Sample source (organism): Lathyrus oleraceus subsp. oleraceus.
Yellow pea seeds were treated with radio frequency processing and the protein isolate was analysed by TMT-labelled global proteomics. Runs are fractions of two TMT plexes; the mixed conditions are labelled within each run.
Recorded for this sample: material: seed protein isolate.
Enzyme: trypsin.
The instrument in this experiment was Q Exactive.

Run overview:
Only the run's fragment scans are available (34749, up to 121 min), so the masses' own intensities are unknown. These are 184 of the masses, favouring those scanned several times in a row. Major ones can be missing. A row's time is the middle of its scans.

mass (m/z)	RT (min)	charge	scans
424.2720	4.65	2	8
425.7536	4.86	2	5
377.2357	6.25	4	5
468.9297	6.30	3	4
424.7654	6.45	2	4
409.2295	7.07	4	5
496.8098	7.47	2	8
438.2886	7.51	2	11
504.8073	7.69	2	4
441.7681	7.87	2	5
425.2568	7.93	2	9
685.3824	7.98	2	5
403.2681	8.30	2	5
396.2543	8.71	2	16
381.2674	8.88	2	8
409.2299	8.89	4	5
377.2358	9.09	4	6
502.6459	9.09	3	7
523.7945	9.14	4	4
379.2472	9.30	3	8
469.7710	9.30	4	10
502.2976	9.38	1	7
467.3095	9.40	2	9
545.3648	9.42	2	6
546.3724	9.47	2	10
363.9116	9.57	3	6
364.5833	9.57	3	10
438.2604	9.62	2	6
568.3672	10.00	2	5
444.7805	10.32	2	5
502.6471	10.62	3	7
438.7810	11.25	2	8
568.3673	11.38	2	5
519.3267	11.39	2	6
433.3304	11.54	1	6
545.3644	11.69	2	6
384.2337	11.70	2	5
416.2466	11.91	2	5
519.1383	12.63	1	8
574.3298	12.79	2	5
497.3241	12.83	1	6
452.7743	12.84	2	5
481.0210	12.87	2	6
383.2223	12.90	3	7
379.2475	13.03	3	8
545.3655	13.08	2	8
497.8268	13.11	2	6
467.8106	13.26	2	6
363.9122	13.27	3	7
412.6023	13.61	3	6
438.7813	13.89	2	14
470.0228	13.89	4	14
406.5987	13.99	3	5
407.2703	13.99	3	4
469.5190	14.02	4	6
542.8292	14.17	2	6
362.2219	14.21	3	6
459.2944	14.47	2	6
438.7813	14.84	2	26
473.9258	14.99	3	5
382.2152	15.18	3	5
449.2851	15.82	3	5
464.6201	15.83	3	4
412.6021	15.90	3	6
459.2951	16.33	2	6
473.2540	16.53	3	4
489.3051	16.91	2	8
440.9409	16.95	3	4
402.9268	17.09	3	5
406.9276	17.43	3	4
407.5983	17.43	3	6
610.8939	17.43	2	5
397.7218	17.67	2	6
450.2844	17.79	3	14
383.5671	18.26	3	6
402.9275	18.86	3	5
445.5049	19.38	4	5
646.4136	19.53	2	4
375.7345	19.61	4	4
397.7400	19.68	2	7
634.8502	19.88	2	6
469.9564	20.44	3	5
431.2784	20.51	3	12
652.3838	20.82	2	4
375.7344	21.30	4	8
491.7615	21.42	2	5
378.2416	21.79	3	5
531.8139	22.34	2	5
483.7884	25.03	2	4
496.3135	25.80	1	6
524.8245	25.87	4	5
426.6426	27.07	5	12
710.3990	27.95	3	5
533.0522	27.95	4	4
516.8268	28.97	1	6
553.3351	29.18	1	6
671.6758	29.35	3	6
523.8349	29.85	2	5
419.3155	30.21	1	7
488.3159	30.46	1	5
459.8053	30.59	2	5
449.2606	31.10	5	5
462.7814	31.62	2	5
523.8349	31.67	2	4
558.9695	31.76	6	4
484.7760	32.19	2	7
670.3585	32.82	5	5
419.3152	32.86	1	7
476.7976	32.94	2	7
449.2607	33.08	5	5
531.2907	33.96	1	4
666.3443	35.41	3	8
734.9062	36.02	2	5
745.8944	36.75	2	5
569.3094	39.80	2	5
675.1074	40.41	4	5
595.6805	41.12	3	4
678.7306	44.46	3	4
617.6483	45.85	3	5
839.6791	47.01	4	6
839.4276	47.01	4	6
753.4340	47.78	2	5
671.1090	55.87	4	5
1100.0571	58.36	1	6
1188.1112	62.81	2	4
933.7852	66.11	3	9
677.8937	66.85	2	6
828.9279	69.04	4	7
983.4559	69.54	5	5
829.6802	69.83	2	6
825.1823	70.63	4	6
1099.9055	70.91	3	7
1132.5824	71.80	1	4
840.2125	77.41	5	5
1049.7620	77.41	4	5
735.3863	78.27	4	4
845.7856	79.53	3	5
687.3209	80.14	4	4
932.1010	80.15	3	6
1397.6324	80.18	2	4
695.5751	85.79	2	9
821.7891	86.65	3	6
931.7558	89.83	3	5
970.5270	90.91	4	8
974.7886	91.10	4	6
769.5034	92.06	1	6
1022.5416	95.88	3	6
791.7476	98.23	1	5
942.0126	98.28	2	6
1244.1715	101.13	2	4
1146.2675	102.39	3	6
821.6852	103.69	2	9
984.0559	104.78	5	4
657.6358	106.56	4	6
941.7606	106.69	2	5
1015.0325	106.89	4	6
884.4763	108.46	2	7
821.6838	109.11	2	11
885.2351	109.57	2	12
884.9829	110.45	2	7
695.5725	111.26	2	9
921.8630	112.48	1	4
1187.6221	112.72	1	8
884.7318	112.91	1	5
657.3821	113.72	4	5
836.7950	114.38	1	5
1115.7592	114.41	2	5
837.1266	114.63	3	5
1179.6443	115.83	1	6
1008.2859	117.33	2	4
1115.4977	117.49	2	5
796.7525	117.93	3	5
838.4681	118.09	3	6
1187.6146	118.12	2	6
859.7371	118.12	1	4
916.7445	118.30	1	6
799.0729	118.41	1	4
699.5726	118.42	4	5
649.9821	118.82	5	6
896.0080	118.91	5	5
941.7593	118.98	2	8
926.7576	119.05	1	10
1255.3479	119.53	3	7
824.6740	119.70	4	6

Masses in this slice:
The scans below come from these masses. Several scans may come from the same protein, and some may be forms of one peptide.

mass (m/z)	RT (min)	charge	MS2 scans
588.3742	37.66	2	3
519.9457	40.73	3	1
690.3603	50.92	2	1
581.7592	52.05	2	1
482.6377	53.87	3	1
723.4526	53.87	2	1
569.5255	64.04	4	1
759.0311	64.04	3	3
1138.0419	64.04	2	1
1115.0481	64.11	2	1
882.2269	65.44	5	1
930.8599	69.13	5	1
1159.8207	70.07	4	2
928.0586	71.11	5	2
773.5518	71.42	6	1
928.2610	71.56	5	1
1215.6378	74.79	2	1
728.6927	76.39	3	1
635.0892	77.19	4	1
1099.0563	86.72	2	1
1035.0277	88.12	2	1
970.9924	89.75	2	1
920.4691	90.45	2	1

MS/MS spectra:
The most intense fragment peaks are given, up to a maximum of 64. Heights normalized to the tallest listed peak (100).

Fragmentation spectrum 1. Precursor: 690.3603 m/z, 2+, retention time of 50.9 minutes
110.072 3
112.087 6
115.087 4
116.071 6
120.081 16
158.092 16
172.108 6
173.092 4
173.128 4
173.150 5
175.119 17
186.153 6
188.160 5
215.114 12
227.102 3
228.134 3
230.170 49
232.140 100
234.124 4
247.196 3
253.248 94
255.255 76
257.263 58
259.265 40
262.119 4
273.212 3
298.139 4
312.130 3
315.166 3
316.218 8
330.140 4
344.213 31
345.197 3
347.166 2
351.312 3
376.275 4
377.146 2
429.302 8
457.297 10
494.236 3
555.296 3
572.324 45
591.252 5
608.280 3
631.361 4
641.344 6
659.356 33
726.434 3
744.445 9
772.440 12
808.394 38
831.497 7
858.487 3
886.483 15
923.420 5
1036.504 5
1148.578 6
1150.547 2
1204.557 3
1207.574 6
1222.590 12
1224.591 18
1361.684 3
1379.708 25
Suggested sequence: [+229.1629]-NLDSLNFDGR (99%)
Protein: Enoyl reductase (ER) domain-containing protein (KIW84_015518, A0A9D5BR15)
Annotation: immonium R-NH3 at 112.087; immonium F at 120.081; y1-NH3 at 158.092; y1 at 175.119; y2-NH3 at 215.114; int LN at 228.134; tag ion at 230.170; y2 at 232.140; int NF-CO at 234.124; int NF at 262.119; int SLN at 315.166; a1 at 316.218; y3-NH3 at 330.140; b1 at 344.213; y3 at 347.166; int NFD at 377.146; a2 at 429.302; b2 at 457.297; y4 at 494.236; b3-NH3 at 555.296; b3 at 572.324; y5-NH3 at 591.252; y5 at 608.280; a4 at 631.361; b4-H2O at 641.344; b4 at 659.356; a5 at 744.445; b5 at 772.440; y7 at 808.394; a6 at 858.487; b6 at 886.483; y8 at 923.420; y9 at 1036.504; b8 at 1148.578; precursor at 1379.708

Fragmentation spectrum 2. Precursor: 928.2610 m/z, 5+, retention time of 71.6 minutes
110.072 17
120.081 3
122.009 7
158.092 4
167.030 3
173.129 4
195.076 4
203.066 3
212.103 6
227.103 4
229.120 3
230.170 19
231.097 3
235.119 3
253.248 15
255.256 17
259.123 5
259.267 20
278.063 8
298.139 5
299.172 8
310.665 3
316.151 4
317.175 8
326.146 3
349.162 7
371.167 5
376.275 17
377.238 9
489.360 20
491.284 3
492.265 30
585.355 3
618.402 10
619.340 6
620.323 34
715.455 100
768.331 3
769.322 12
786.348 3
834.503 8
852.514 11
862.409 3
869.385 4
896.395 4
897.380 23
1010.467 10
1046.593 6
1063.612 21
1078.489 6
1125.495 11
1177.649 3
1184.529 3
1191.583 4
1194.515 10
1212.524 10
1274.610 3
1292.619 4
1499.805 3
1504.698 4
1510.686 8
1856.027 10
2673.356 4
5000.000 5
Suggested sequence: [+229.1629]-FN[+0.9840]QC[+45.9877]QLDSINALEPDHRVESEAGLTETWNPNHPELK[+229.1629] (80%); or [+229.1629]-FNQ[+0.9840]C[+45.9877]QLDSINALEPDHRVESEAGLTETWNPNHPELK[+229.1629] (5%)
Protein: Cupin type-1 domain-containing protein (KIW84_063801, A0A9D4W9W0)
Annotation for the leading candidate: immonium H at 110.072; immonium F at 120.081; int DS at 203.066; int NP at 212.103; int EP at 227.103; int LD at 229.120; tag ion at 230.170; int TE at 231.097; int HP at 235.119; int QC[+45.9877] at 278.063; int LDS-H2O at 298.139; int INA at 299.172; int LDS at 316.151; int NPN at 326.146; int PNH at 349.162; y1 at 376.275; b1 at 377.238; y2 at 489.360; b2 at 492.265; y3 at 618.402; b3 at 620.323; y4 at 715.455; b4 at 769.322; y5-H2O at 834.503; y5 at 852.514; a5 at 869.385; b5 at 897.380; b6 at 1010.467; y7 at 1063.612; b7 at 1125.495; y8 at 1177.649; a8 at 1184.529; b8-H2O at 1194.515; b8 at 1212.524; b11 at 1510.686; y21 at 2673.356

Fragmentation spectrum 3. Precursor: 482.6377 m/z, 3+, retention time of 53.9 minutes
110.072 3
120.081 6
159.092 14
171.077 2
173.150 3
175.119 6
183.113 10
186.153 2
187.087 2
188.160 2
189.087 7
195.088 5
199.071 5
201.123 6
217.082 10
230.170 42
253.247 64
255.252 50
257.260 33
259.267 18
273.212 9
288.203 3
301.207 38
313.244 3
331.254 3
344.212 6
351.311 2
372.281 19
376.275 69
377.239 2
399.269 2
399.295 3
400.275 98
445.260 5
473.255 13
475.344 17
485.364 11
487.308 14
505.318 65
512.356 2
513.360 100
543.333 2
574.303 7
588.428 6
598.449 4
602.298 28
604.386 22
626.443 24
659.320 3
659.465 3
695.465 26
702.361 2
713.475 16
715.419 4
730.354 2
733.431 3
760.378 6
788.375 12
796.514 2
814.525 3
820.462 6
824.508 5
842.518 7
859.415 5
Suggested sequence: [+229.1629]-AVIISEVEK[+229.1629] (99%)
Protein: Enoyl reductase (ER) domain-containing protein (KIW84_015518, A0A9D5BR15)
Annotation: int IS-H2O at 183.113; int SE-CO at 189.087; int SE-H2O at 199.071; int IS at 201.123; int SE at 217.082; tag ion at 230.170; a1 at 273.212; b1 at 301.207; a2 at 372.281; y1 at 376.275; b2 at 400.275; a3 at 485.364; y2-H2O at 487.308; y2 at 505.318; b3 at 513.360; a4 at 598.449; y3 at 604.386; b4 at 626.443; b5-H2O at 695.465; b5 at 713.475; y4-H2O at 715.419; y4 at 733.431; a6 at 814.525; y5 at 820.462; b6-H2O at 824.508; b6 at 842.518

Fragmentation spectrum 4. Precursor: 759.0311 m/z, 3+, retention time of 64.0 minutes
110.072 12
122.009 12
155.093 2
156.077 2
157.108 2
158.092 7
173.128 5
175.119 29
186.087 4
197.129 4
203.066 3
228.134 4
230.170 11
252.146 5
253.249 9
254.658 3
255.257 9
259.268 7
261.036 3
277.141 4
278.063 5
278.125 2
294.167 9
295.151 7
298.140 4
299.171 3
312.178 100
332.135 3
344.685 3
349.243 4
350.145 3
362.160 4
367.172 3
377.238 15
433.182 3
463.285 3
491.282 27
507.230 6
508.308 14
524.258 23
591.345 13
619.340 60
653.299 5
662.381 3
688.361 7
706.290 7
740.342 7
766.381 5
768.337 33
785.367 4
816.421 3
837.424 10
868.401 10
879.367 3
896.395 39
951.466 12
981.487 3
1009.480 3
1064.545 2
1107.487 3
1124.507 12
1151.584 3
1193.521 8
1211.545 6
Suggested sequence: [+229.1629]-FNQC[+45.9877]QLDSINALEPDHR (90%)
Protein: Cupin type-1 domain-containing protein (KIW84_063801, A0A9D4W9W0)
Annotation: immonium H at 110.072; y1-H2O at 157.108; y1-NH3 at 158.092; y1 at 175.119; int NA at 186.087; int DS at 203.066; int IN at 228.134; tag ion at 230.170; int QC[+45.9877] at 278.063; y2-H2O at 294.167; y2-NH3 at 295.151; int INA at 299.171; y2 at 312.178; a1 at 349.243; int PDH at 350.145; b1 at 377.238; a2 at 463.285; b2 at 491.282; y4-NH3 at 507.230; y4 at 524.258; a3 at 591.345; b3 at 619.340; y5 at 653.299; a4 at 740.342; y6 at 766.381; b4 at 768.337; y7 at 837.424; a5 at 868.401; b5-NH3 at 879.367; b5 at 896.395; y8 at 951.466; a6 at 981.487; b6 at 1009.480; y9 at 1064.545; b7-NH3 at 1107.487; b7 at 1124.507; y10 at 1151.584; b8-H2O at 1193.521; b8 at 1211.545

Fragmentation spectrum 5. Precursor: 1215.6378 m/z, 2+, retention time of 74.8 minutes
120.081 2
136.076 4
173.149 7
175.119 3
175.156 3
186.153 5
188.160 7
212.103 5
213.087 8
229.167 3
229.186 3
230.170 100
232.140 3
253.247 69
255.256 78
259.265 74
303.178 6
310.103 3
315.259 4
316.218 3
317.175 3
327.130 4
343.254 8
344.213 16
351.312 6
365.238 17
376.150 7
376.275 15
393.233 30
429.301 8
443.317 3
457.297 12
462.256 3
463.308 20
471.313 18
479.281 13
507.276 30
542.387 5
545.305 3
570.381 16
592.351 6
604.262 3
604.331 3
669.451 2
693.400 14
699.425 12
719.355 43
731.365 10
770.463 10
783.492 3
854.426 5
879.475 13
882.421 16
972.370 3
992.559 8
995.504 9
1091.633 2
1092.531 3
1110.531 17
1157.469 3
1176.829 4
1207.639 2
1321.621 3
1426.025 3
Suggested sequence: [+229.1629]-YNPDYLDQTVLWTESK[+229.1629] (99%)
Protein: Uncharacterized protein (KIW84_033019, A0A9D4XZJ5)
Annotation: immonium Y at 136.076; tag ion at 230.170; int NPD at 327.130; a1 at 365.238; int PDY at 376.150; y1 at 376.275; b1 at 393.233; y2 at 463.308; a2 at 479.281; b2 at 507.276; y3 at 592.351; int PDYLD at 604.262; b3 at 604.331; y4 at 693.400; b4 at 719.355; a5 at 854.426; y5 at 879.475; b5 at 882.421; y6 at 992.559; b6 at 995.504; y7 at 1091.633; b7-H2O at 1092.531; b7 at 1110.531; b9-H2O at 1321.621

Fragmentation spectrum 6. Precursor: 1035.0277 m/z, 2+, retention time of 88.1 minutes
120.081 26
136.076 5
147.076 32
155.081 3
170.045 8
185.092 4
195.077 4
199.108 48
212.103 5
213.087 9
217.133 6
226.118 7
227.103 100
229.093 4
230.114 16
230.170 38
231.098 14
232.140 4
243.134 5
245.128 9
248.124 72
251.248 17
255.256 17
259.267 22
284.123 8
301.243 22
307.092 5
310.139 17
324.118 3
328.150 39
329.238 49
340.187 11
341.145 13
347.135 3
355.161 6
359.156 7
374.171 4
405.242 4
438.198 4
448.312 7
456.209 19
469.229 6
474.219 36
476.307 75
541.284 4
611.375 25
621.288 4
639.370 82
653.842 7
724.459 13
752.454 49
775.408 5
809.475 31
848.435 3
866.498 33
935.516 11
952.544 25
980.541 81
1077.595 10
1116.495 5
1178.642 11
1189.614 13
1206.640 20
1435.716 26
Suggested sequence: [+229.1629]-VFYLGGNPEIEFPETQ (99%)
Protein: Cupin type-1 domain-containing protein (KIW84_063801, A0A9D4W9W0)
Annotation: immonium F at 120.081; immonium Y at 136.076; y1 at 147.076; int PE-CO at 199.108; int NP at 212.103; int FP-CO at 217.133; int PE at 227.103; int GGN at 229.093; y2-H2O at 230.114; tag ion at 230.170; y2-NH3 at 231.098; int EI at 243.134; int FP at 245.128; y2 at 248.124; a1 at 301.243; int PET-H2O at 310.139; int PET at 328.150; b1 at 329.238; int PEI at 340.187; int NPE at 341.145; y3-H2O at 359.156; int EFP at 374.171; a2 at 448.312; y4-H2O at 456.209; int PEIE at 469.229; y4 at 474.219; b2 at 476.307; a3 at 611.375; y5 at 621.288; b3 at 639.370; a4 at 724.459; b4 at 752.454; b5 at 809.475; b6 at 866.498; a7 at 952.544; b7 at 980.541; b8 at 1077.595; a9 at 1178.642; b9-NH3 at 1189.614; b9 at 1206.640

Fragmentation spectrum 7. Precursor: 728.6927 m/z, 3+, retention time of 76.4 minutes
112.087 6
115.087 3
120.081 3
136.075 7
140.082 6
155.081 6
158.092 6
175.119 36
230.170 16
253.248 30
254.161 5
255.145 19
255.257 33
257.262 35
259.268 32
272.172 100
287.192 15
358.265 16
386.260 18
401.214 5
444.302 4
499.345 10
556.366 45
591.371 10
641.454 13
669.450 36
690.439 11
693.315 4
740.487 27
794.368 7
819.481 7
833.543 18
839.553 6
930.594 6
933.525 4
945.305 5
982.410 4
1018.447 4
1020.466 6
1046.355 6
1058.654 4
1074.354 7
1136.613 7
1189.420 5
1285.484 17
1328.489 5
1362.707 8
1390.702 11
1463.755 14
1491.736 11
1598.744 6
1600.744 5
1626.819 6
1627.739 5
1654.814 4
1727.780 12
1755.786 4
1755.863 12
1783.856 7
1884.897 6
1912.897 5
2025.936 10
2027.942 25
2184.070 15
Suggested sequence: [+229.1629]-GVLGLAVPGC[+45.9877]PETYEEPR with a sodium ion in place of a proton (+21.982 Da); the site is not settled (40%); or none of these (60%)
Protein: Cupin type-1 domain-containing protein (KIW84_063801, A0A9D4W9W0), if the peptide is right
Annotation: immonium R-NH3 at 112.087; immonium Y at 136.075; int PG at 155.081; y1-NH3 at 158.092; y1 at 175.119; tag ion at 230.170; y2-H2O at 254.161; y2-NH3 at 255.145; y2 at 272.172; b1 at 287.192; a2 at 358.265; b2 at 386.260; y3 at 401.214; b3 at 499.345; b4 at 556.366; a5 at 641.454; b5 at 669.450; y5 at 693.315; b6 at 740.487; y6 at 794.368; b7 at 839.553; y11-NH3 at 1328.489; a12 at 1362.707; b12 at 1390.702; a14 at 1626.819; b14 at 1654.814; a15 at 1755.863; b15 at 1783.856; a16 at 1884.897; b16 at 1912.897; precursor at 2184.070

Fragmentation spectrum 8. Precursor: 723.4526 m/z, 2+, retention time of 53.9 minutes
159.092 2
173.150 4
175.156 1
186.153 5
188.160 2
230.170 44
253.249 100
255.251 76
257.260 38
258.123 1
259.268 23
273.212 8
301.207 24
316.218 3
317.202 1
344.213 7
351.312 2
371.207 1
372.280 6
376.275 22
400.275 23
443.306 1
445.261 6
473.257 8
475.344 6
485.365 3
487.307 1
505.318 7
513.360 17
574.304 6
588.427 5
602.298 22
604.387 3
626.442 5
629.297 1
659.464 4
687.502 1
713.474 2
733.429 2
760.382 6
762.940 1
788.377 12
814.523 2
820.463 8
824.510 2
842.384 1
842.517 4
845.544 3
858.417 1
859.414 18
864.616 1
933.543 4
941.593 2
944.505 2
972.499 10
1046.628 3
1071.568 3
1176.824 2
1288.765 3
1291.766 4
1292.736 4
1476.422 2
Same neutral mass as scan 3, at another charge and at about the same time. The peaks in common include scan 3's b4, b5, b6, y1, y2, y3, y4 and y5.
Suggested sequence: [+229.1629]-AVIISEVEK[+229.1629] (99%)
Protein: Enoyl reductase (ER) domain-containing protein (KIW84_015518, A0A9D5BR15)
Annotation: tag ion at 230.170; a1 at 273.212; b1 at 301.207; a2 at 372.280; y1 at 376.275; b2 at 400.275; a3 at 485.365; y2-H2O at 487.307; y2 at 505.318; b3 at 513.360; y3 at 604.387; b4 at 626.442; b5 at 713.474; y4 at 733.429; a6 at 814.523; y5 at 820.463; b6-H2O at 824.510; b6 at 842.517; y6 at 933.543; b7 at 941.593; y7 at 1046.628
Probably mixed in: [+229.1629]-NEEWALVK[+229.1629], charge 2, m/z 723.92; its peaks: b2 at 473.257; y2 at 475.344; y3 at 588.427; b3 at 602.298; y4 at 659.464; b4 at 788.377; y5 at 845.544; b5 at 859.414; b6 at 972.499; b7 at 1071.568

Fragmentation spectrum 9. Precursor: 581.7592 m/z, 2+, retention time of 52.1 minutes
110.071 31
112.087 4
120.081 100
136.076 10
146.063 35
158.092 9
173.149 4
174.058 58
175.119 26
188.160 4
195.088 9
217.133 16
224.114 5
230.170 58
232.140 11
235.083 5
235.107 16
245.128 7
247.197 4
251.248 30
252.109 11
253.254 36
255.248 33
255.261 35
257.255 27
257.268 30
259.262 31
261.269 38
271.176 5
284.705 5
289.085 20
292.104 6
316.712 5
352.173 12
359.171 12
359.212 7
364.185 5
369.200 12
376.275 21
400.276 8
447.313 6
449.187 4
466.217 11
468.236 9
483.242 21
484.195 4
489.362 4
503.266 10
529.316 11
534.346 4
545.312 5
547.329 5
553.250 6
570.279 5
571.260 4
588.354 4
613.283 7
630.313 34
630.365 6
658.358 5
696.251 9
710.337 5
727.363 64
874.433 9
Suggested sequence: [+42.0106]-MDFPFNHGR (99%)
Protein: Uncharacterized protein (KIW84_033019, A0A9D4XZJ5)
Annotation: immonium H at 110.071; immonium R-NH3 at 112.087; immonium F at 120.081; a1 at 146.063; y1-NH3 at 158.092; b1 at 174.058; y1 at 175.119; int HG at 195.088; int FP-CO at 217.133; int NH-CO at 224.114; y2 at 232.140; int FP at 245.128; int NH at 252.109; b2 at 289.085; y3-NH3 at 352.173; int PFN at 359.171; y6^2 at 364.185; y3 at 369.200; y4-NH3 at 466.217; y4 at 483.242; int PFNHG at 553.250; y5-NH3 at 613.283; y5 at 630.313; y6-NH3 at 710.337; y6 at 727.363; y7 at 874.433

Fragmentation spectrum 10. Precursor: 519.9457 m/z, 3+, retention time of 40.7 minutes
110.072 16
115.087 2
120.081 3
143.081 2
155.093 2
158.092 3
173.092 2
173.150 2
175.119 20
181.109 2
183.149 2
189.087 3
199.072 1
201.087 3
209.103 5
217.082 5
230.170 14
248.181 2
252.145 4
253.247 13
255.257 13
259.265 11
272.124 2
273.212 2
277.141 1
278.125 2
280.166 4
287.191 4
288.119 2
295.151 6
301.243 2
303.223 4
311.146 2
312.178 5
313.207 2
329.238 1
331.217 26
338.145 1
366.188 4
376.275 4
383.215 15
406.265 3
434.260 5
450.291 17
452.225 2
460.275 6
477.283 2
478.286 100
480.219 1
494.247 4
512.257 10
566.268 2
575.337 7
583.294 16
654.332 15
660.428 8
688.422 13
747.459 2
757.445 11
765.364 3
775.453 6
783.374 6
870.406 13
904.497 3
Suggested sequence: [+229.1629]-TFPLSEAAEAHR (99%)
Protein: Enoyl reductase (ER) domain-containing protein (KIW84_015518, A0A9D5BR15)
Annotation: immonium H at 110.072; int AA-CO at 115.087; immonium F at 120.081; int AA at 143.081; y1-NH3 at 158.092; int EA-CO at 173.092; y1 at 175.119; int AH-CO at 181.109; int SE-CO at 189.087; int SE-H2O at 199.072; int EA at 201.087; int AH at 209.103; int SE at 217.082; tag ion at 230.170; int EAA at 272.124; int SEA at 288.119; y2-NH3 at 295.151; a1 at 303.223; y2 at 312.178; b1 at 331.217; int EAH at 338.145; y3-NH3 at 366.188; y3 at 383.215; a2 at 450.291; b2-H2O at 460.275; b2 at 478.286; y4-H2O at 494.247; y4 at 512.257; y5-NH3 at 566.268; b3 at 575.337; y5 at 583.294; y6 at 654.332; a4 at 660.428; b4 at 688.422; a5 at 747.459; b5-H2O at 757.445; y7-H2O at 765.364; b5 at 775.453; y7 at 783.374; y8 at 870.406; b6 at 904.497

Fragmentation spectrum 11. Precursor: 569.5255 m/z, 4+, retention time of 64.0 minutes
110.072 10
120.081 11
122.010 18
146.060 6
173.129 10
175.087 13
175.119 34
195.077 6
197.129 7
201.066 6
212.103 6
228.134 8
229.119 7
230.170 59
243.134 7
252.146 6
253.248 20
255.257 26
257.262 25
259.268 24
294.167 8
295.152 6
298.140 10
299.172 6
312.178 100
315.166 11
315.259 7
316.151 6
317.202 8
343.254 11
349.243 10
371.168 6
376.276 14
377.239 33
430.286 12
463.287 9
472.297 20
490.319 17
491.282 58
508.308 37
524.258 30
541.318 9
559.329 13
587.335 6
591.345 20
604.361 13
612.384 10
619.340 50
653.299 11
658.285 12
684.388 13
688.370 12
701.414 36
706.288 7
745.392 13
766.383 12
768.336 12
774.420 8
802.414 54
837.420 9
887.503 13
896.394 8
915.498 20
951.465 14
The same neutral mass as scan 4, in a different charge state and at about the same time. Shared peaks include that scan's b5, y1, y2, y4, y5, y6, y7 and y8.
Suggested sequence: [+229.1629]-FNQC[+45.9877]QLDSINALEPDHR (90%)
Protein: Cupin type-1 domain-containing protein (KIW84_063801, A0A9D4W9W0)
Annotation: immonium H at 110.072; immonium F at 120.081; y1 at 175.119; tag ion at 230.170; y2-H2O at 294.167; y2-NH3 at 295.152; int LDS-H2O at 298.140; int INA at 299.172; y2 at 312.178; int SIN at 315.166; int LDS at 316.151; a1 at 349.243; b1 at 377.239; a2 at 463.287; b2 at 491.282; y4 at 524.258; a3 at 591.345; b3 at 619.340; y5 at 653.299; y6 at 766.383; b4 at 768.336; y7 at 837.420; b5 at 896.394; y8 at 951.465

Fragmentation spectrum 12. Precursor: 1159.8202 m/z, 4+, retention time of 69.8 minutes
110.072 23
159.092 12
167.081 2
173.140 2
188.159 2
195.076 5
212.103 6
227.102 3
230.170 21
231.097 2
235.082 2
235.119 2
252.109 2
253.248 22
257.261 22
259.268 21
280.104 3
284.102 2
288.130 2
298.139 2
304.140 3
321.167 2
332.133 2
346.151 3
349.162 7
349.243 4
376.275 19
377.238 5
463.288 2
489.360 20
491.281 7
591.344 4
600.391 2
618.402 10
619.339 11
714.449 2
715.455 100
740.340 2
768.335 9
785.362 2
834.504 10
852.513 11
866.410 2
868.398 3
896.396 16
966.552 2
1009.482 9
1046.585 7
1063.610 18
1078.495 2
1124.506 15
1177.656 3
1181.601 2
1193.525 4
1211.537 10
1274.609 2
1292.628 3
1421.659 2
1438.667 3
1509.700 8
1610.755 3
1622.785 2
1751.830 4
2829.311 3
Compared with scan 11, the neutral mass is about 2361.18 Da heavier. Recurring here: scan 11's b1, b2, b3, b4 and b5.
Suggested sequence: [+229.1629]-FNQC[+45.9877]QLDSINALEPDHRVESEAGLTETWNPNHPELK[+229.1629] (90%)
Protein: Cupin type-1 domain-containing protein (KIW84_063801, A0A9D4W9W0)
Annotation: immonium H at 110.072; immonium W at 159.092; int NP at 212.103; int EP at 227.102; tag ion at 230.170; int TE at 231.097; int HP at 235.119; int NH at 252.109; int PNH at 349.162; a1 at 349.243; y1 at 376.275; b1 at 377.238; a2 at 463.288; y2 at 489.360; b2 at 491.281; a3 at 591.344; y3-H2O at 600.391; y3 at 618.402; b3 at 619.339; y4 at 715.455; a4 at 740.340; b4 at 768.335; y5-H2O at 834.504; y5 at 852.513; a5 at 868.398; b5 at 896.396; y6 at 966.552; b6 at 1009.482; y7-NH3 at 1046.585; y7 at 1063.610; b7 at 1124.506; y8 at 1177.656; y19-H2O^2 at 1181.601; b8-H2O at 1193.525; b8 at 1211.537; b10 at 1438.667; b11 at 1509.700; b12 at 1622.785; b13 at 1751.830; b23 at 2829.311

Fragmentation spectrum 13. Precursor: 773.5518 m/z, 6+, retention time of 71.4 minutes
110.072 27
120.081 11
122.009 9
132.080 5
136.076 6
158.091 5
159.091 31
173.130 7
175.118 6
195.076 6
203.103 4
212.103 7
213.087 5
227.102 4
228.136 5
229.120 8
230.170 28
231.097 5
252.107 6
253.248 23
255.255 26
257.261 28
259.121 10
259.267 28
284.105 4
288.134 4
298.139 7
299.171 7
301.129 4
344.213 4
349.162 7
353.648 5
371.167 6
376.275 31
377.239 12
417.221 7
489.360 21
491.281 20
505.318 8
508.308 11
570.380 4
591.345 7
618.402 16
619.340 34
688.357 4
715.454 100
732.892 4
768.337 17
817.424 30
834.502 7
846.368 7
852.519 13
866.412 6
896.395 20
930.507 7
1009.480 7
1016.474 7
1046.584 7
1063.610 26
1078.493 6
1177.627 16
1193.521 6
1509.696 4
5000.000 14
Same neutral mass as scan 12, at another charge, but 2 min later. The peaks in common include that scan's b6, b11, y1, y2, y3, y4, y5 and y7.
Suggested sequence: [+229.1629]-FNQC[+45.9877]QLDSINALEPDHRVESEAGLTETWNPNHPELK[+229.1629] (90%)
Protein: Cupin type-1 domain-containing protein (KIW84_063801, A0A9D4W9W0)
Annotation: immonium H at 110.072; immonium F at 120.081; immonium W at 159.091; int TE-CO at 203.103; int NP at 212.103; int PD at 213.087; int EP at 227.102; int IN at 228.136; int LD at 229.120; tag ion at 230.170; int TE at 231.097; int NH at 252.107; int TW at 288.134; int INA at 299.171; int WN at 301.129; int PNH at 349.162; y1 at 376.275; b1 at 377.239; y2 at 489.360; b2 at 491.281; a3 at 591.345; y3 at 618.402; b3 at 619.340; y4 at 715.454; y10^2 at 732.892; b4 at 768.337; y5-H2O at 834.502; y5 at 852.519; b5 at 896.395; b6 at 1009.480; y7-NH3 at 1046.584; y7 at 1063.610; b8-H2O at 1193.521; b11 at 1509.696

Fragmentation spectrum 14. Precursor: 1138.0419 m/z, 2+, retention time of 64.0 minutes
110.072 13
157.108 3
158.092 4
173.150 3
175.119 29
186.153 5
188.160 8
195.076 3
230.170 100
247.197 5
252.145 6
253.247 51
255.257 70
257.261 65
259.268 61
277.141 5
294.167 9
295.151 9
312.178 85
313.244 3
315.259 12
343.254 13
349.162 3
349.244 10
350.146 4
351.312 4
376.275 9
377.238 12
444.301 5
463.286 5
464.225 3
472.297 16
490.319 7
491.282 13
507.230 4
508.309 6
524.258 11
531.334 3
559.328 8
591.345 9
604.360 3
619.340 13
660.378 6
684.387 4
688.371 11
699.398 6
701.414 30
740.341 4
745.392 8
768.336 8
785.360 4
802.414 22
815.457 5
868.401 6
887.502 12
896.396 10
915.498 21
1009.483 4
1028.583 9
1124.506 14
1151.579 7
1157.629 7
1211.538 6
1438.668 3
Same neutral mass as scan 4, at another charge and at about the same time. Recurring here: that scan's b5, b6, b7, b8, y1, y2, y4 and y10.
Suggested sequence: [+229.1629]-FNQC[+45.9877]QLDSINALEPDHR (90%)
Protein: Cupin type-1 domain-containing protein (KIW84_063801, A0A9D4W9W0)
Annotation: immonium H at 110.072; y1-H2O at 157.108; y1-NH3 at 158.092; y1 at 175.119; tag ion at 230.170; y2-H2O at 294.167; y2-NH3 at 295.151; y2 at 312.178; a1 at 349.244; int PDH at 350.146; b1 at 377.238; a2 at 463.286; b2 at 491.282; y4-NH3 at 507.230; y4 at 524.258; a3 at 591.345; b3 at 619.340; a4 at 740.341; b4 at 768.336; a5 at 868.401; b5 at 896.396; b6 at 1009.483; b7 at 1124.506; y10 at 1151.579; b8 at 1211.538; b10 at 1438.668

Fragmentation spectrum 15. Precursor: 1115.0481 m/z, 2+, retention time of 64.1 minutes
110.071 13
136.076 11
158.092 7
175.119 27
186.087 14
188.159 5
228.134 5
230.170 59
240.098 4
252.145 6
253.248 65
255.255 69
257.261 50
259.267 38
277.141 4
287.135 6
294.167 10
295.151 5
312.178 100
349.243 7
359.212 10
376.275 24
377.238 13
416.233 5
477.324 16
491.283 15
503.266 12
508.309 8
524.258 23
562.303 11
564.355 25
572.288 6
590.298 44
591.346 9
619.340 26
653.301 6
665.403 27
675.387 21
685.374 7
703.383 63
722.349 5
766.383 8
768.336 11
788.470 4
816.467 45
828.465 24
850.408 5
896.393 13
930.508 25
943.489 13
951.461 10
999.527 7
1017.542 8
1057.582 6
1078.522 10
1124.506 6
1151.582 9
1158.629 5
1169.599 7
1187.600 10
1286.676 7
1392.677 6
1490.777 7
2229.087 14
Compared with scan 14, the neutral mass is about 45.99 Da lighter. The peaks in common include scan 14's b1, b2, b3, y1, y2, y4 and y10. Shifted by that mass: that scan's b4 to 722.349, b5 to 850.408, b7 to 1078.522, b10 to 1392.677.
Suggested sequence: [+229.1629]-FNQCQLDSINALEPDHR (90%)
Protein: Cupin type-1 domain-containing protein (KIW84_063801, A0A9D4W9W0)
Annotation: immonium H at 110.071; y1-NH3 at 158.092; y1 at 175.119; tag ion at 230.170; y2-H2O at 294.167; y2-NH3 at 295.151; y2 at 312.178; a1 at 349.243; b1 at 377.238; b2 at 491.283; y4 at 524.258; a3 at 591.346; b3 at 619.340; y5 at 653.301; b4 at 722.349; y6 at 766.383; b5 at 850.408; y8 at 951.461; b7 at 1078.522; y10 at 1151.582; b10 at 1392.677; precursor at 2229.087

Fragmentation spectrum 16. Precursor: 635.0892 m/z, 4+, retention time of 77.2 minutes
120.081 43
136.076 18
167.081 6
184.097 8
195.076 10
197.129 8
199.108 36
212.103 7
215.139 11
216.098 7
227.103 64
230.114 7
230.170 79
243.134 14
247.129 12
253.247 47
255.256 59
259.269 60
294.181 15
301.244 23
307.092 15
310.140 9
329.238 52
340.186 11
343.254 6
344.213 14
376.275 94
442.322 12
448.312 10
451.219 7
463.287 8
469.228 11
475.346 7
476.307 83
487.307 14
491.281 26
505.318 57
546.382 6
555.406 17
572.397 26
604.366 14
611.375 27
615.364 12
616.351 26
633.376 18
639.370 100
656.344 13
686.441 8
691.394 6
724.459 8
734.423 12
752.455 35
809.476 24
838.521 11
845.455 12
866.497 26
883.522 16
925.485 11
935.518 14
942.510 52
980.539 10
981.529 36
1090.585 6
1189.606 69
Suggested sequence: [+229.1629]-VFYLGGNPEIEFPETQQ[-17.0265]K[+229.1629] (40%); or [+229.1629]-VFYLGGNPEIEFPETQ[-17.0265]QK[+229.1629] (30%); or none of these (30%)
Protein: Cupin type-1 domain-containing protein (KIW84_063801, A0A9D4W9W0), if the peptide is right
Annotation for the leading candidate: immonium F at 120.081; immonium Y at 136.076; int PE-CO at 199.108; int NP at 212.103; int EI-CO at 215.139; int PE at 227.103; int TQ at 230.114; tag ion at 230.170; int EI at 243.134; a1 at 301.244; b1 at 329.238; int PEI at 340.186; y1 at 376.275; a2 at 448.312; int PEIE at 469.228; b2 at 476.307; y2 at 487.307; a3 at 611.375; y3 at 615.364; b3 at 639.370; a4 at 724.459; b4 at 752.455; b5 at 809.476; y5 at 845.455; b6 at 866.497; y6-NH3 at 925.485; y6 at 942.510; b7 at 980.539; b9-NH3 at 1189.606

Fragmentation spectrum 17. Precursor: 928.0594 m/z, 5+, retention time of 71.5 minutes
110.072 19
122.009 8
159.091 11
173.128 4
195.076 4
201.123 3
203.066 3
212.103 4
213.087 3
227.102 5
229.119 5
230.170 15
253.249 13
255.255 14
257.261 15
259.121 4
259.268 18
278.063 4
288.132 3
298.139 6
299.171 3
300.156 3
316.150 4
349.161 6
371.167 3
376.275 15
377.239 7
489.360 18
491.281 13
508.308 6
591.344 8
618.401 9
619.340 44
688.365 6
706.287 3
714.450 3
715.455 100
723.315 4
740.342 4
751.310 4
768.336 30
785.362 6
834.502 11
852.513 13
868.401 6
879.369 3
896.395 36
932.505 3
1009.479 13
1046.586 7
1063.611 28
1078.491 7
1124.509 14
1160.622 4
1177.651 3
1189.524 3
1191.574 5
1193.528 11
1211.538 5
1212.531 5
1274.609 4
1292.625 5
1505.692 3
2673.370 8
The same neutral mass as scan 13, in a different charge state and at about the same time. Recurring here: scan 13's b5, b6, y1, y2, y3, y4, y5 and y7.
Suggested sequence: [+229.1629]-FNQC[+45.9877]QLDSINALEPDHRVESEAGLTETWNPNHPELK[+229.1629] (90%)
Protein: Cupin type-1 domain-containing protein (KIW84_063801, A0A9D4W9W0)
Annotation: immonium H at 110.072; immonium W at 159.091; int SI-CO at 173.128; int SI at 201.123; int DS at 203.066; int NP at 212.103; int PD at 213.087; int EP at 227.102; int LD at 229.119; tag ion at 230.170; int QC[+45.9877] at 278.063; int TW at 288.132; int LDS-H2O at 298.139; int INA at 299.171; int LDS at 316.150; int PNH at 349.161; y1 at 376.275; b1 at 377.239; y2 at 489.360; b2 at 491.281; a3 at 591.344; y3 at 618.401; b3 at 619.340; y4 at 715.455; a4 at 740.342; b4-NH3 at 751.310; b4 at 768.336; y5-H2O at 834.502; y5 at 852.513; a5 at 868.401; b5-NH3 at 879.369; b5 at 896.395; b6 at 1009.479; y7-NH3 at 1046.586; y7 at 1063.611; b7 at 1124.509; y8-NH3 at 1160.622; y8 at 1177.651; b8-H2O at 1193.528; b8 at 1211.538; y21 at 2673.370

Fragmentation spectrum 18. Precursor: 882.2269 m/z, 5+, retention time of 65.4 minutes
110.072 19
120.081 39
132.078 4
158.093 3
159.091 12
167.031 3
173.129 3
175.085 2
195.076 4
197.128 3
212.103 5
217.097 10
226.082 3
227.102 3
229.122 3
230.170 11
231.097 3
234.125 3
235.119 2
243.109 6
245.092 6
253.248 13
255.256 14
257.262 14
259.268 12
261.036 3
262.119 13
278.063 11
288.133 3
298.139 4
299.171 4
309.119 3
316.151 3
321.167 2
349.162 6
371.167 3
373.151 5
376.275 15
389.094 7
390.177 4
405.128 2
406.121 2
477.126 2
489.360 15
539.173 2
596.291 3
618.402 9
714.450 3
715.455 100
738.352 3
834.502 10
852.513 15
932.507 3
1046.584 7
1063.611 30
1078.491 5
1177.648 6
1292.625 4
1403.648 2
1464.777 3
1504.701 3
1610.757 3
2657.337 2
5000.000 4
Against scan 12, the neutral mass is about 229.15 Da lighter. The peaks in common include scan 12's y1, y2, y3, y4, y5, y7 and y8. Shifted by that mass: that scan's b3 to 390.177, b4 to 539.173.
Suggested sequence: FNQC[+45.9877]QLDSINALEPDHRVESEAGLTETWNPNHPELK[+229.1629] (90%)
Protein: Cupin type-1 domain-containing protein (KIW84_063801, A0A9D4W9W0)
Annotation: immonium H at 110.072; immonium F at 120.081; immonium W at 159.091; int NP at 212.103; int EP at 227.102; tag ion at 230.170; int TE at 231.097; a2 at 234.125; int HP at 235.119; int NQ at 243.109; b2-NH3 at 245.092; b2 at 262.119; int QC[+45.9877] at 278.063; int TW at 288.133; int LDS-H2O at 298.139; int INA at 299.171; int LDS at 316.151; int PNH at 349.162; b3-NH3 at 373.151; y1 at 376.275; b3 at 390.177; int QC[+45.9877]Q at 406.121; y2 at 489.360; b4 at 539.173; y3 at 618.402; y4 at 715.455; y5-H2O at 834.502; y5 at 852.513; y7-NH3 at 1046.584; y7 at 1063.611; y8 at 1177.648; y10 at 1464.777

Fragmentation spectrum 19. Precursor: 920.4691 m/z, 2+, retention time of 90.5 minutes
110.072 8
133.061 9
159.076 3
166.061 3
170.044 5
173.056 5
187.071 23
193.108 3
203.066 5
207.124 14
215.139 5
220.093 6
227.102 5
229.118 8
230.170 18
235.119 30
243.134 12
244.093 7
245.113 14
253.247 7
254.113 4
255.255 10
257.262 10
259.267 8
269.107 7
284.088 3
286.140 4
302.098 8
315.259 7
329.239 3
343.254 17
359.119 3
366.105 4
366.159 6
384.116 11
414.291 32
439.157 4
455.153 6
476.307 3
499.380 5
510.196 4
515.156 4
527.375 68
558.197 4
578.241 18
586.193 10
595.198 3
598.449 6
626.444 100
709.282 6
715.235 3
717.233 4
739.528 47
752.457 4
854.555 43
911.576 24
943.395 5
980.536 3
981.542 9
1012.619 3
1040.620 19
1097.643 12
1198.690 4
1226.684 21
Suggested sequence: [+229.1629]-VFYLGGNPEIEFPE (35%); or none of these (65%)
Protein: Cupin type-1 domain-containing protein (KIW84_063801, A0A9D4W9W0), if the peptide is right
Annotation: y2-H2O at 227.102; tag ion at 230.170; y2 at 245.113; b1 at 329.239; b2 at 476.307; b4 at 752.457; b7 at 980.536

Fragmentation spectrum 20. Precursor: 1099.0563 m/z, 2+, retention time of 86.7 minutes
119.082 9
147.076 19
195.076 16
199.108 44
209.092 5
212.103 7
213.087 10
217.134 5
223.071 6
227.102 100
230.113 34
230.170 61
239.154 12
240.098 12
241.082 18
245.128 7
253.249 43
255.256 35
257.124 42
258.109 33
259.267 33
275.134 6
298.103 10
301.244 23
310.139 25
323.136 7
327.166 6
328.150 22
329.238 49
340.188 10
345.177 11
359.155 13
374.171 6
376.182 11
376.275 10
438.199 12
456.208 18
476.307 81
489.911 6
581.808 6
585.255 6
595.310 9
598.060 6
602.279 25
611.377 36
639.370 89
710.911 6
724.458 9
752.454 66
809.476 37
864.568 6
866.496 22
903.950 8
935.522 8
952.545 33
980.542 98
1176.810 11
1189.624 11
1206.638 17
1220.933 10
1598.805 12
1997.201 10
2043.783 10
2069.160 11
Compared with scan 6, this peptide measures about 128.06 Da heavier. The peaks in common include scan 6's b2, b3, b4, b5, b6, b7, b9 and y1. Shifted by that mass: scan 6's y2 to 376.182 (y3 here), y4 to 602.279 (y5 here).
Suggested sequence: [+229.1629]-VFYLGGNPEIEFPETQQ (99%)
Protein: Cupin type-1 domain-containing protein (KIW84_063801, A0A9D4W9W0)
Annotation: y1 at 147.076; int PE-CO at 199.108; int PE-H2O at 209.092; int NP at 212.103; int FP-CO at 217.134; int PE at 227.102; int TQ at 230.113; tag ion at 230.170; int FP at 245.128; y2-H2O at 257.124; y2-NH3 at 258.109; y2 at 275.134; a1 at 301.244; int PET-H2O at 310.139; int PET at 328.150; b1 at 329.238; int PEI at 340.188; y3-NH3 at 359.155; int EFP at 374.171; y3 at 376.182; int PETQ at 456.208; b2 at 476.307; y5-NH3 at 585.255; y5 at 602.279; a3 at 611.377; b3 at 639.370; a4 at 724.458; b4 at 752.454; b5 at 809.476; b6 at 866.496; a7 at 952.545; b7 at 980.542; b9 at 1206.638

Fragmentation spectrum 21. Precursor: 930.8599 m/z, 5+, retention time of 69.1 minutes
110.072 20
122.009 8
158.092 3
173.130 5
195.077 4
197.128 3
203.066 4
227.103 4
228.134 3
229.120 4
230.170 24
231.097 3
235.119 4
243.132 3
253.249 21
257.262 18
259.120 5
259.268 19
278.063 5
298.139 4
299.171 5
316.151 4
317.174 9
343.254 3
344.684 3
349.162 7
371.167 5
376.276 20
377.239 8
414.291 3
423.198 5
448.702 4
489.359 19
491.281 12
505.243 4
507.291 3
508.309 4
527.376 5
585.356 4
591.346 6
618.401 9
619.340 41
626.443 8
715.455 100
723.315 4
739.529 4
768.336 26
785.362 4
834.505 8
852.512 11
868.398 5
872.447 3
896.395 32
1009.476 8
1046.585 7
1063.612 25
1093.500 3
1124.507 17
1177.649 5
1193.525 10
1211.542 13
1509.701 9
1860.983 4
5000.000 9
Suggested sequence: [+229.1629]-FNQC[+45.9877]QLDTINALEPDHRVESEAGLTETWNPNHPELK[+229.1629] (90%)
Protein: a variant or close relative of Cupin type-1 domain-containing protein (KIW84_063801, A0A9D4W9W0)
Annotation: immonium H at 110.072; int EP at 227.103; int IN at 228.134; int LD at 229.120; tag ion at 230.170; int TE at 231.097; int HP at 235.119; int LE at 243.132; int QC[+45.9877] at 278.063; int VES-H2O at 298.139; int INA at 299.171; int VES at 316.151; int PNH at 349.162; y1 at 376.276; b1 at 377.239; y2 at 489.359; b2 at 491.281; a3 at 591.346; y3 at 618.401; b3 at 619.340; y4 at 715.455; b4 at 768.336; y5-H2O at 834.505; y5 at 852.512; a5 at 868.398; b5 at 896.395; b6 at 1009.476; y7-NH3 at 1046.585; y7 at 1063.612; b7 at 1124.507; y8 at 1177.649

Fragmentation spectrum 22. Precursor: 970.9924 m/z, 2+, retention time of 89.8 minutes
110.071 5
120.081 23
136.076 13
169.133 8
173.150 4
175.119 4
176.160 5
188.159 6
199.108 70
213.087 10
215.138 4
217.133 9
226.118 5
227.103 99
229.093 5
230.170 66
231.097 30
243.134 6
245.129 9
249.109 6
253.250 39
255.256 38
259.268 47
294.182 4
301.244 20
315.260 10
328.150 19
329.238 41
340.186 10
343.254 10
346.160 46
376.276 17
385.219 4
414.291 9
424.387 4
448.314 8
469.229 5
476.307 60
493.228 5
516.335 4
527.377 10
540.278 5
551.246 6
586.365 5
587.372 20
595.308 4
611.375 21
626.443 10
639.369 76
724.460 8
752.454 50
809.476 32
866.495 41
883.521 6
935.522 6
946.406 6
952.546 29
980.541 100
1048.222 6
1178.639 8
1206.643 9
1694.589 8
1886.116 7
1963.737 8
Relative to scan 6, this peptide measures about 128.07 Da lighter. The peaks in common include scan 6's b1, b2, b3, b4, b5, b6, b7 and b9. Moved by the same mass: that scan's y5 to 493.228 (y4 here).
Suggested sequence: [+229.1629]-VFYLGGNPEIEFPET (99%)
Protein: Cupin type-1 domain-containing protein (KIW84_063801, A0A9D4W9W0)
Annotation: immonium F at 120.081; immonium Y at 136.076; int PE-CO at 199.108; int EI-CO at 215.138; int FP-CO at 217.133; int PE at 227.103; int GGN at 229.093; tag ion at 230.170; y2-H2O at 231.097; int EI at 243.134; int FP at 245.129; y2 at 249.109; a1 at 301.244; y3-H2O at 328.150; b1 at 329.238; int PEI at 340.186; y3 at 346.160; a2 at 448.314; int PEIE at 469.229; b2 at 476.307; y4 at 493.228; a3 at 611.375; b3 at 639.369; a4 at 724.460; b4 at 752.454; b5 at 809.476; b6 at 866.495; a7 at 952.546; b7 at 980.541; a9 at 1178.639; b9 at 1206.643

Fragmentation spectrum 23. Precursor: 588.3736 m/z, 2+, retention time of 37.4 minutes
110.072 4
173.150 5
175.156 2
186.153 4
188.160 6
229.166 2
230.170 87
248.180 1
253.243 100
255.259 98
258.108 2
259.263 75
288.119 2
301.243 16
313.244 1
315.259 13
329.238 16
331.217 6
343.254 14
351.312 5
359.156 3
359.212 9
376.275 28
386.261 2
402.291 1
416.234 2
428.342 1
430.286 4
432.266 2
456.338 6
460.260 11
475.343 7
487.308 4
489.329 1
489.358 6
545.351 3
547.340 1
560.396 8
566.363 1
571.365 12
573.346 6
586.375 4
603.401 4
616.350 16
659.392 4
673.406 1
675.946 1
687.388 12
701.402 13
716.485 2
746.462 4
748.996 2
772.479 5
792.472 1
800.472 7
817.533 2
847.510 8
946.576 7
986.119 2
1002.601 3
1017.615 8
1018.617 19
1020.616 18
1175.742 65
Suggested sequence: [+229.1629]-VTGEAIK[+229.1629] (75%); or none of these (25%)
Protein: Uncharacterized protein (KIW84_033019, A0A9D4XZJ5), if the peptide is right
Annotation: tag ion at 230.170; a1 at 301.243; b1 at 329.238; y1 at 376.275; a2 at 402.291; b2 at 430.286; b3 at 487.308; y2 at 489.358; y3 at 560.396; b4 at 616.350; a5 at 659.392; b5 at 687.388; y5 at 746.462; a6 at 772.479; b6 at 800.472; y6 at 847.510; precursor at 1175.742

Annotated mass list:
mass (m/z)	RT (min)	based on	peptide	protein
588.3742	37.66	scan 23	[+229.1629]-VTGEAIK[+229.1629] (uncertain)	Uncharacterized protein (A0A9D4XZJ5), if the peptide is right
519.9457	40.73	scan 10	[+229.1629]-TFPLSEAAEAHR	Enoyl reductase (ER) domain-containing protein (A0A9D5BR15)
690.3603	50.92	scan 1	[+229.1629]-NLDSLNFDGR	Enoyl reductase (ER) domain-containing protein (A0A9D5BR15)
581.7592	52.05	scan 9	[+42.0106]-MDFPFNHGR	Uncharacterized protein (A0A9D4XZJ5)
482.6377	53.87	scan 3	[+229.1629]-AVIISEVEK[+229.1629]	Enoyl reductase (ER) domain-containing protein (A0A9D5BR15)
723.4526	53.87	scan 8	[+229.1629]-AVIISEVEK[+229.1629]	Enoyl reductase (ER) domain-containing protein (A0A9D5BR15)
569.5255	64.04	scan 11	[+229.1629]-FNQC[+45.9877]QLDSINALEPDHR	Cupin type-1 domain-containing protein (A0A9D4W9W0)
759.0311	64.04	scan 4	[+229.1629]-FNQC[+45.9877]QLDSINALEPDHR	Cupin type-1 domain-containing protein (A0A9D4W9W0)
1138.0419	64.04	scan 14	[+229.1629]-FNQC[+45.9877]QLDSINALEPDHR	Cupin type-1 domain-containing protein (A0A9D4W9W0)
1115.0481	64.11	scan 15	[+229.1629]-FNQCQLDSINALEPDHR	Cupin type-1 domain-containing protein (A0A9D4W9W0)
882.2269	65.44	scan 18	FNQC[+45.9877]QLDSINALEPDHRVESEAGLTETWNPNHPELK[+229.1629]	Cupin type-1 domain-containing protein (A0A9D4W9W0)
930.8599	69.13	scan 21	[+229.1629]-FNQC[+45.9877]QLDTINALEPDHRVESEAGLTETWNPNHPELK[+229.1629]	a variant or close relative of Cupin type-1 domain-containing protein (A0A9D4W9W0)
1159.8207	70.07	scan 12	[+229.1629]-FNQC[+45.9877]QLDSINALEPDHRVESEAGLTETWNPNHPELK[+229.1629]	Cupin type-1 domain-containing protein (A0A9D4W9W0)
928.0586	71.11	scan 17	[+229.1629]-FNQC[+45.9877]QLDSINALEPDHRVESEAGLTETWNPNHPELK[+229.1629]	Cupin type-1 domain-containing protein (A0A9D4W9W0)
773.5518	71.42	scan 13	[+229.1629]-FNQC[+45.9877]QLDSINALEPDHRVESEAGLTETWNPNHPELK[+229.1629]	Cupin type-1 domain-containing protein (A0A9D4W9W0)
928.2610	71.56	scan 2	[+229.1629]-FN[+0.9840]QC[+45.9877]QLDSINALEPDHRVESEAGLTETWNPNHPELK[+229.1629] (site uncertain)	Cupin type-1 domain-containing protein (A0A9D4W9W0)
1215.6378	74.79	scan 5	[+229.1629]-YNPDYLDQTVLWTESK[+229.1629]	Uncharacterized protein (A0A9D4XZJ5)
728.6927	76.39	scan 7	[+229.1629]-GVLGLAVPGC[+45.9877]PETYEEPR, carrying a sodium ion in place of a proton (+21.982 Da) at an undetermined site (only a guess)	Cupin type-1 domain-containing protein (A0A9D4W9W0), if the peptide is right
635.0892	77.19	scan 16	[+229.1629]-VFYLGGNPEIEFPETQQ[-17.0265]K[+229.1629] (only a guess)	Cupin type-1 domain-containing protein (A0A9D4W9W0), if the peptide is right
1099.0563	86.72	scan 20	[+229.1629]-VFYLGGNPEIEFPETQQ	Cupin type-1 domain-containing protein (A0A9D4W9W0)
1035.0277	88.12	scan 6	[+229.1629]-VFYLGGNPEIEFPETQ	Cupin type-1 domain-containing protein (A0A9D4W9W0)
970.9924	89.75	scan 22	[+229.1629]-VFYLGGNPEIEFPET	Cupin type-1 domain-containing protein (A0A9D4W9W0)
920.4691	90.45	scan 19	[+229.1629]-VFYLGGNPEIEFPE (only a guess)	Cupin type-1 domain-containing protein (A0A9D4W9W0), if the peptide is right

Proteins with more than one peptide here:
- Scans 1, 3, 8 and 10: 3 peptides of Enoyl reductase (ER) domain-containing protein (KIW84_015518, A0A9D5BR15). These scans cover residues 243-252, 292-300 and 318-329 of its 344 residues.
- Scans 2, 4, 6, 11, 12, 13, 14, 15, 17, 18, 20, 21 and 22: 6 peptides of Cupin type-1 domain-containing protein (KIW84_063801, A0A9D4W9W0) or of its close relatives. Scans 7, 16 and 19 may belong here too.
- Scans 5 and 9: 2 peptides of Uncharacterized protein (KIW84_033019, A0A9D4XZJ5). These scans cover residues 1-9 and 237-252 of its 307 residues. Scan 23 may belong here too.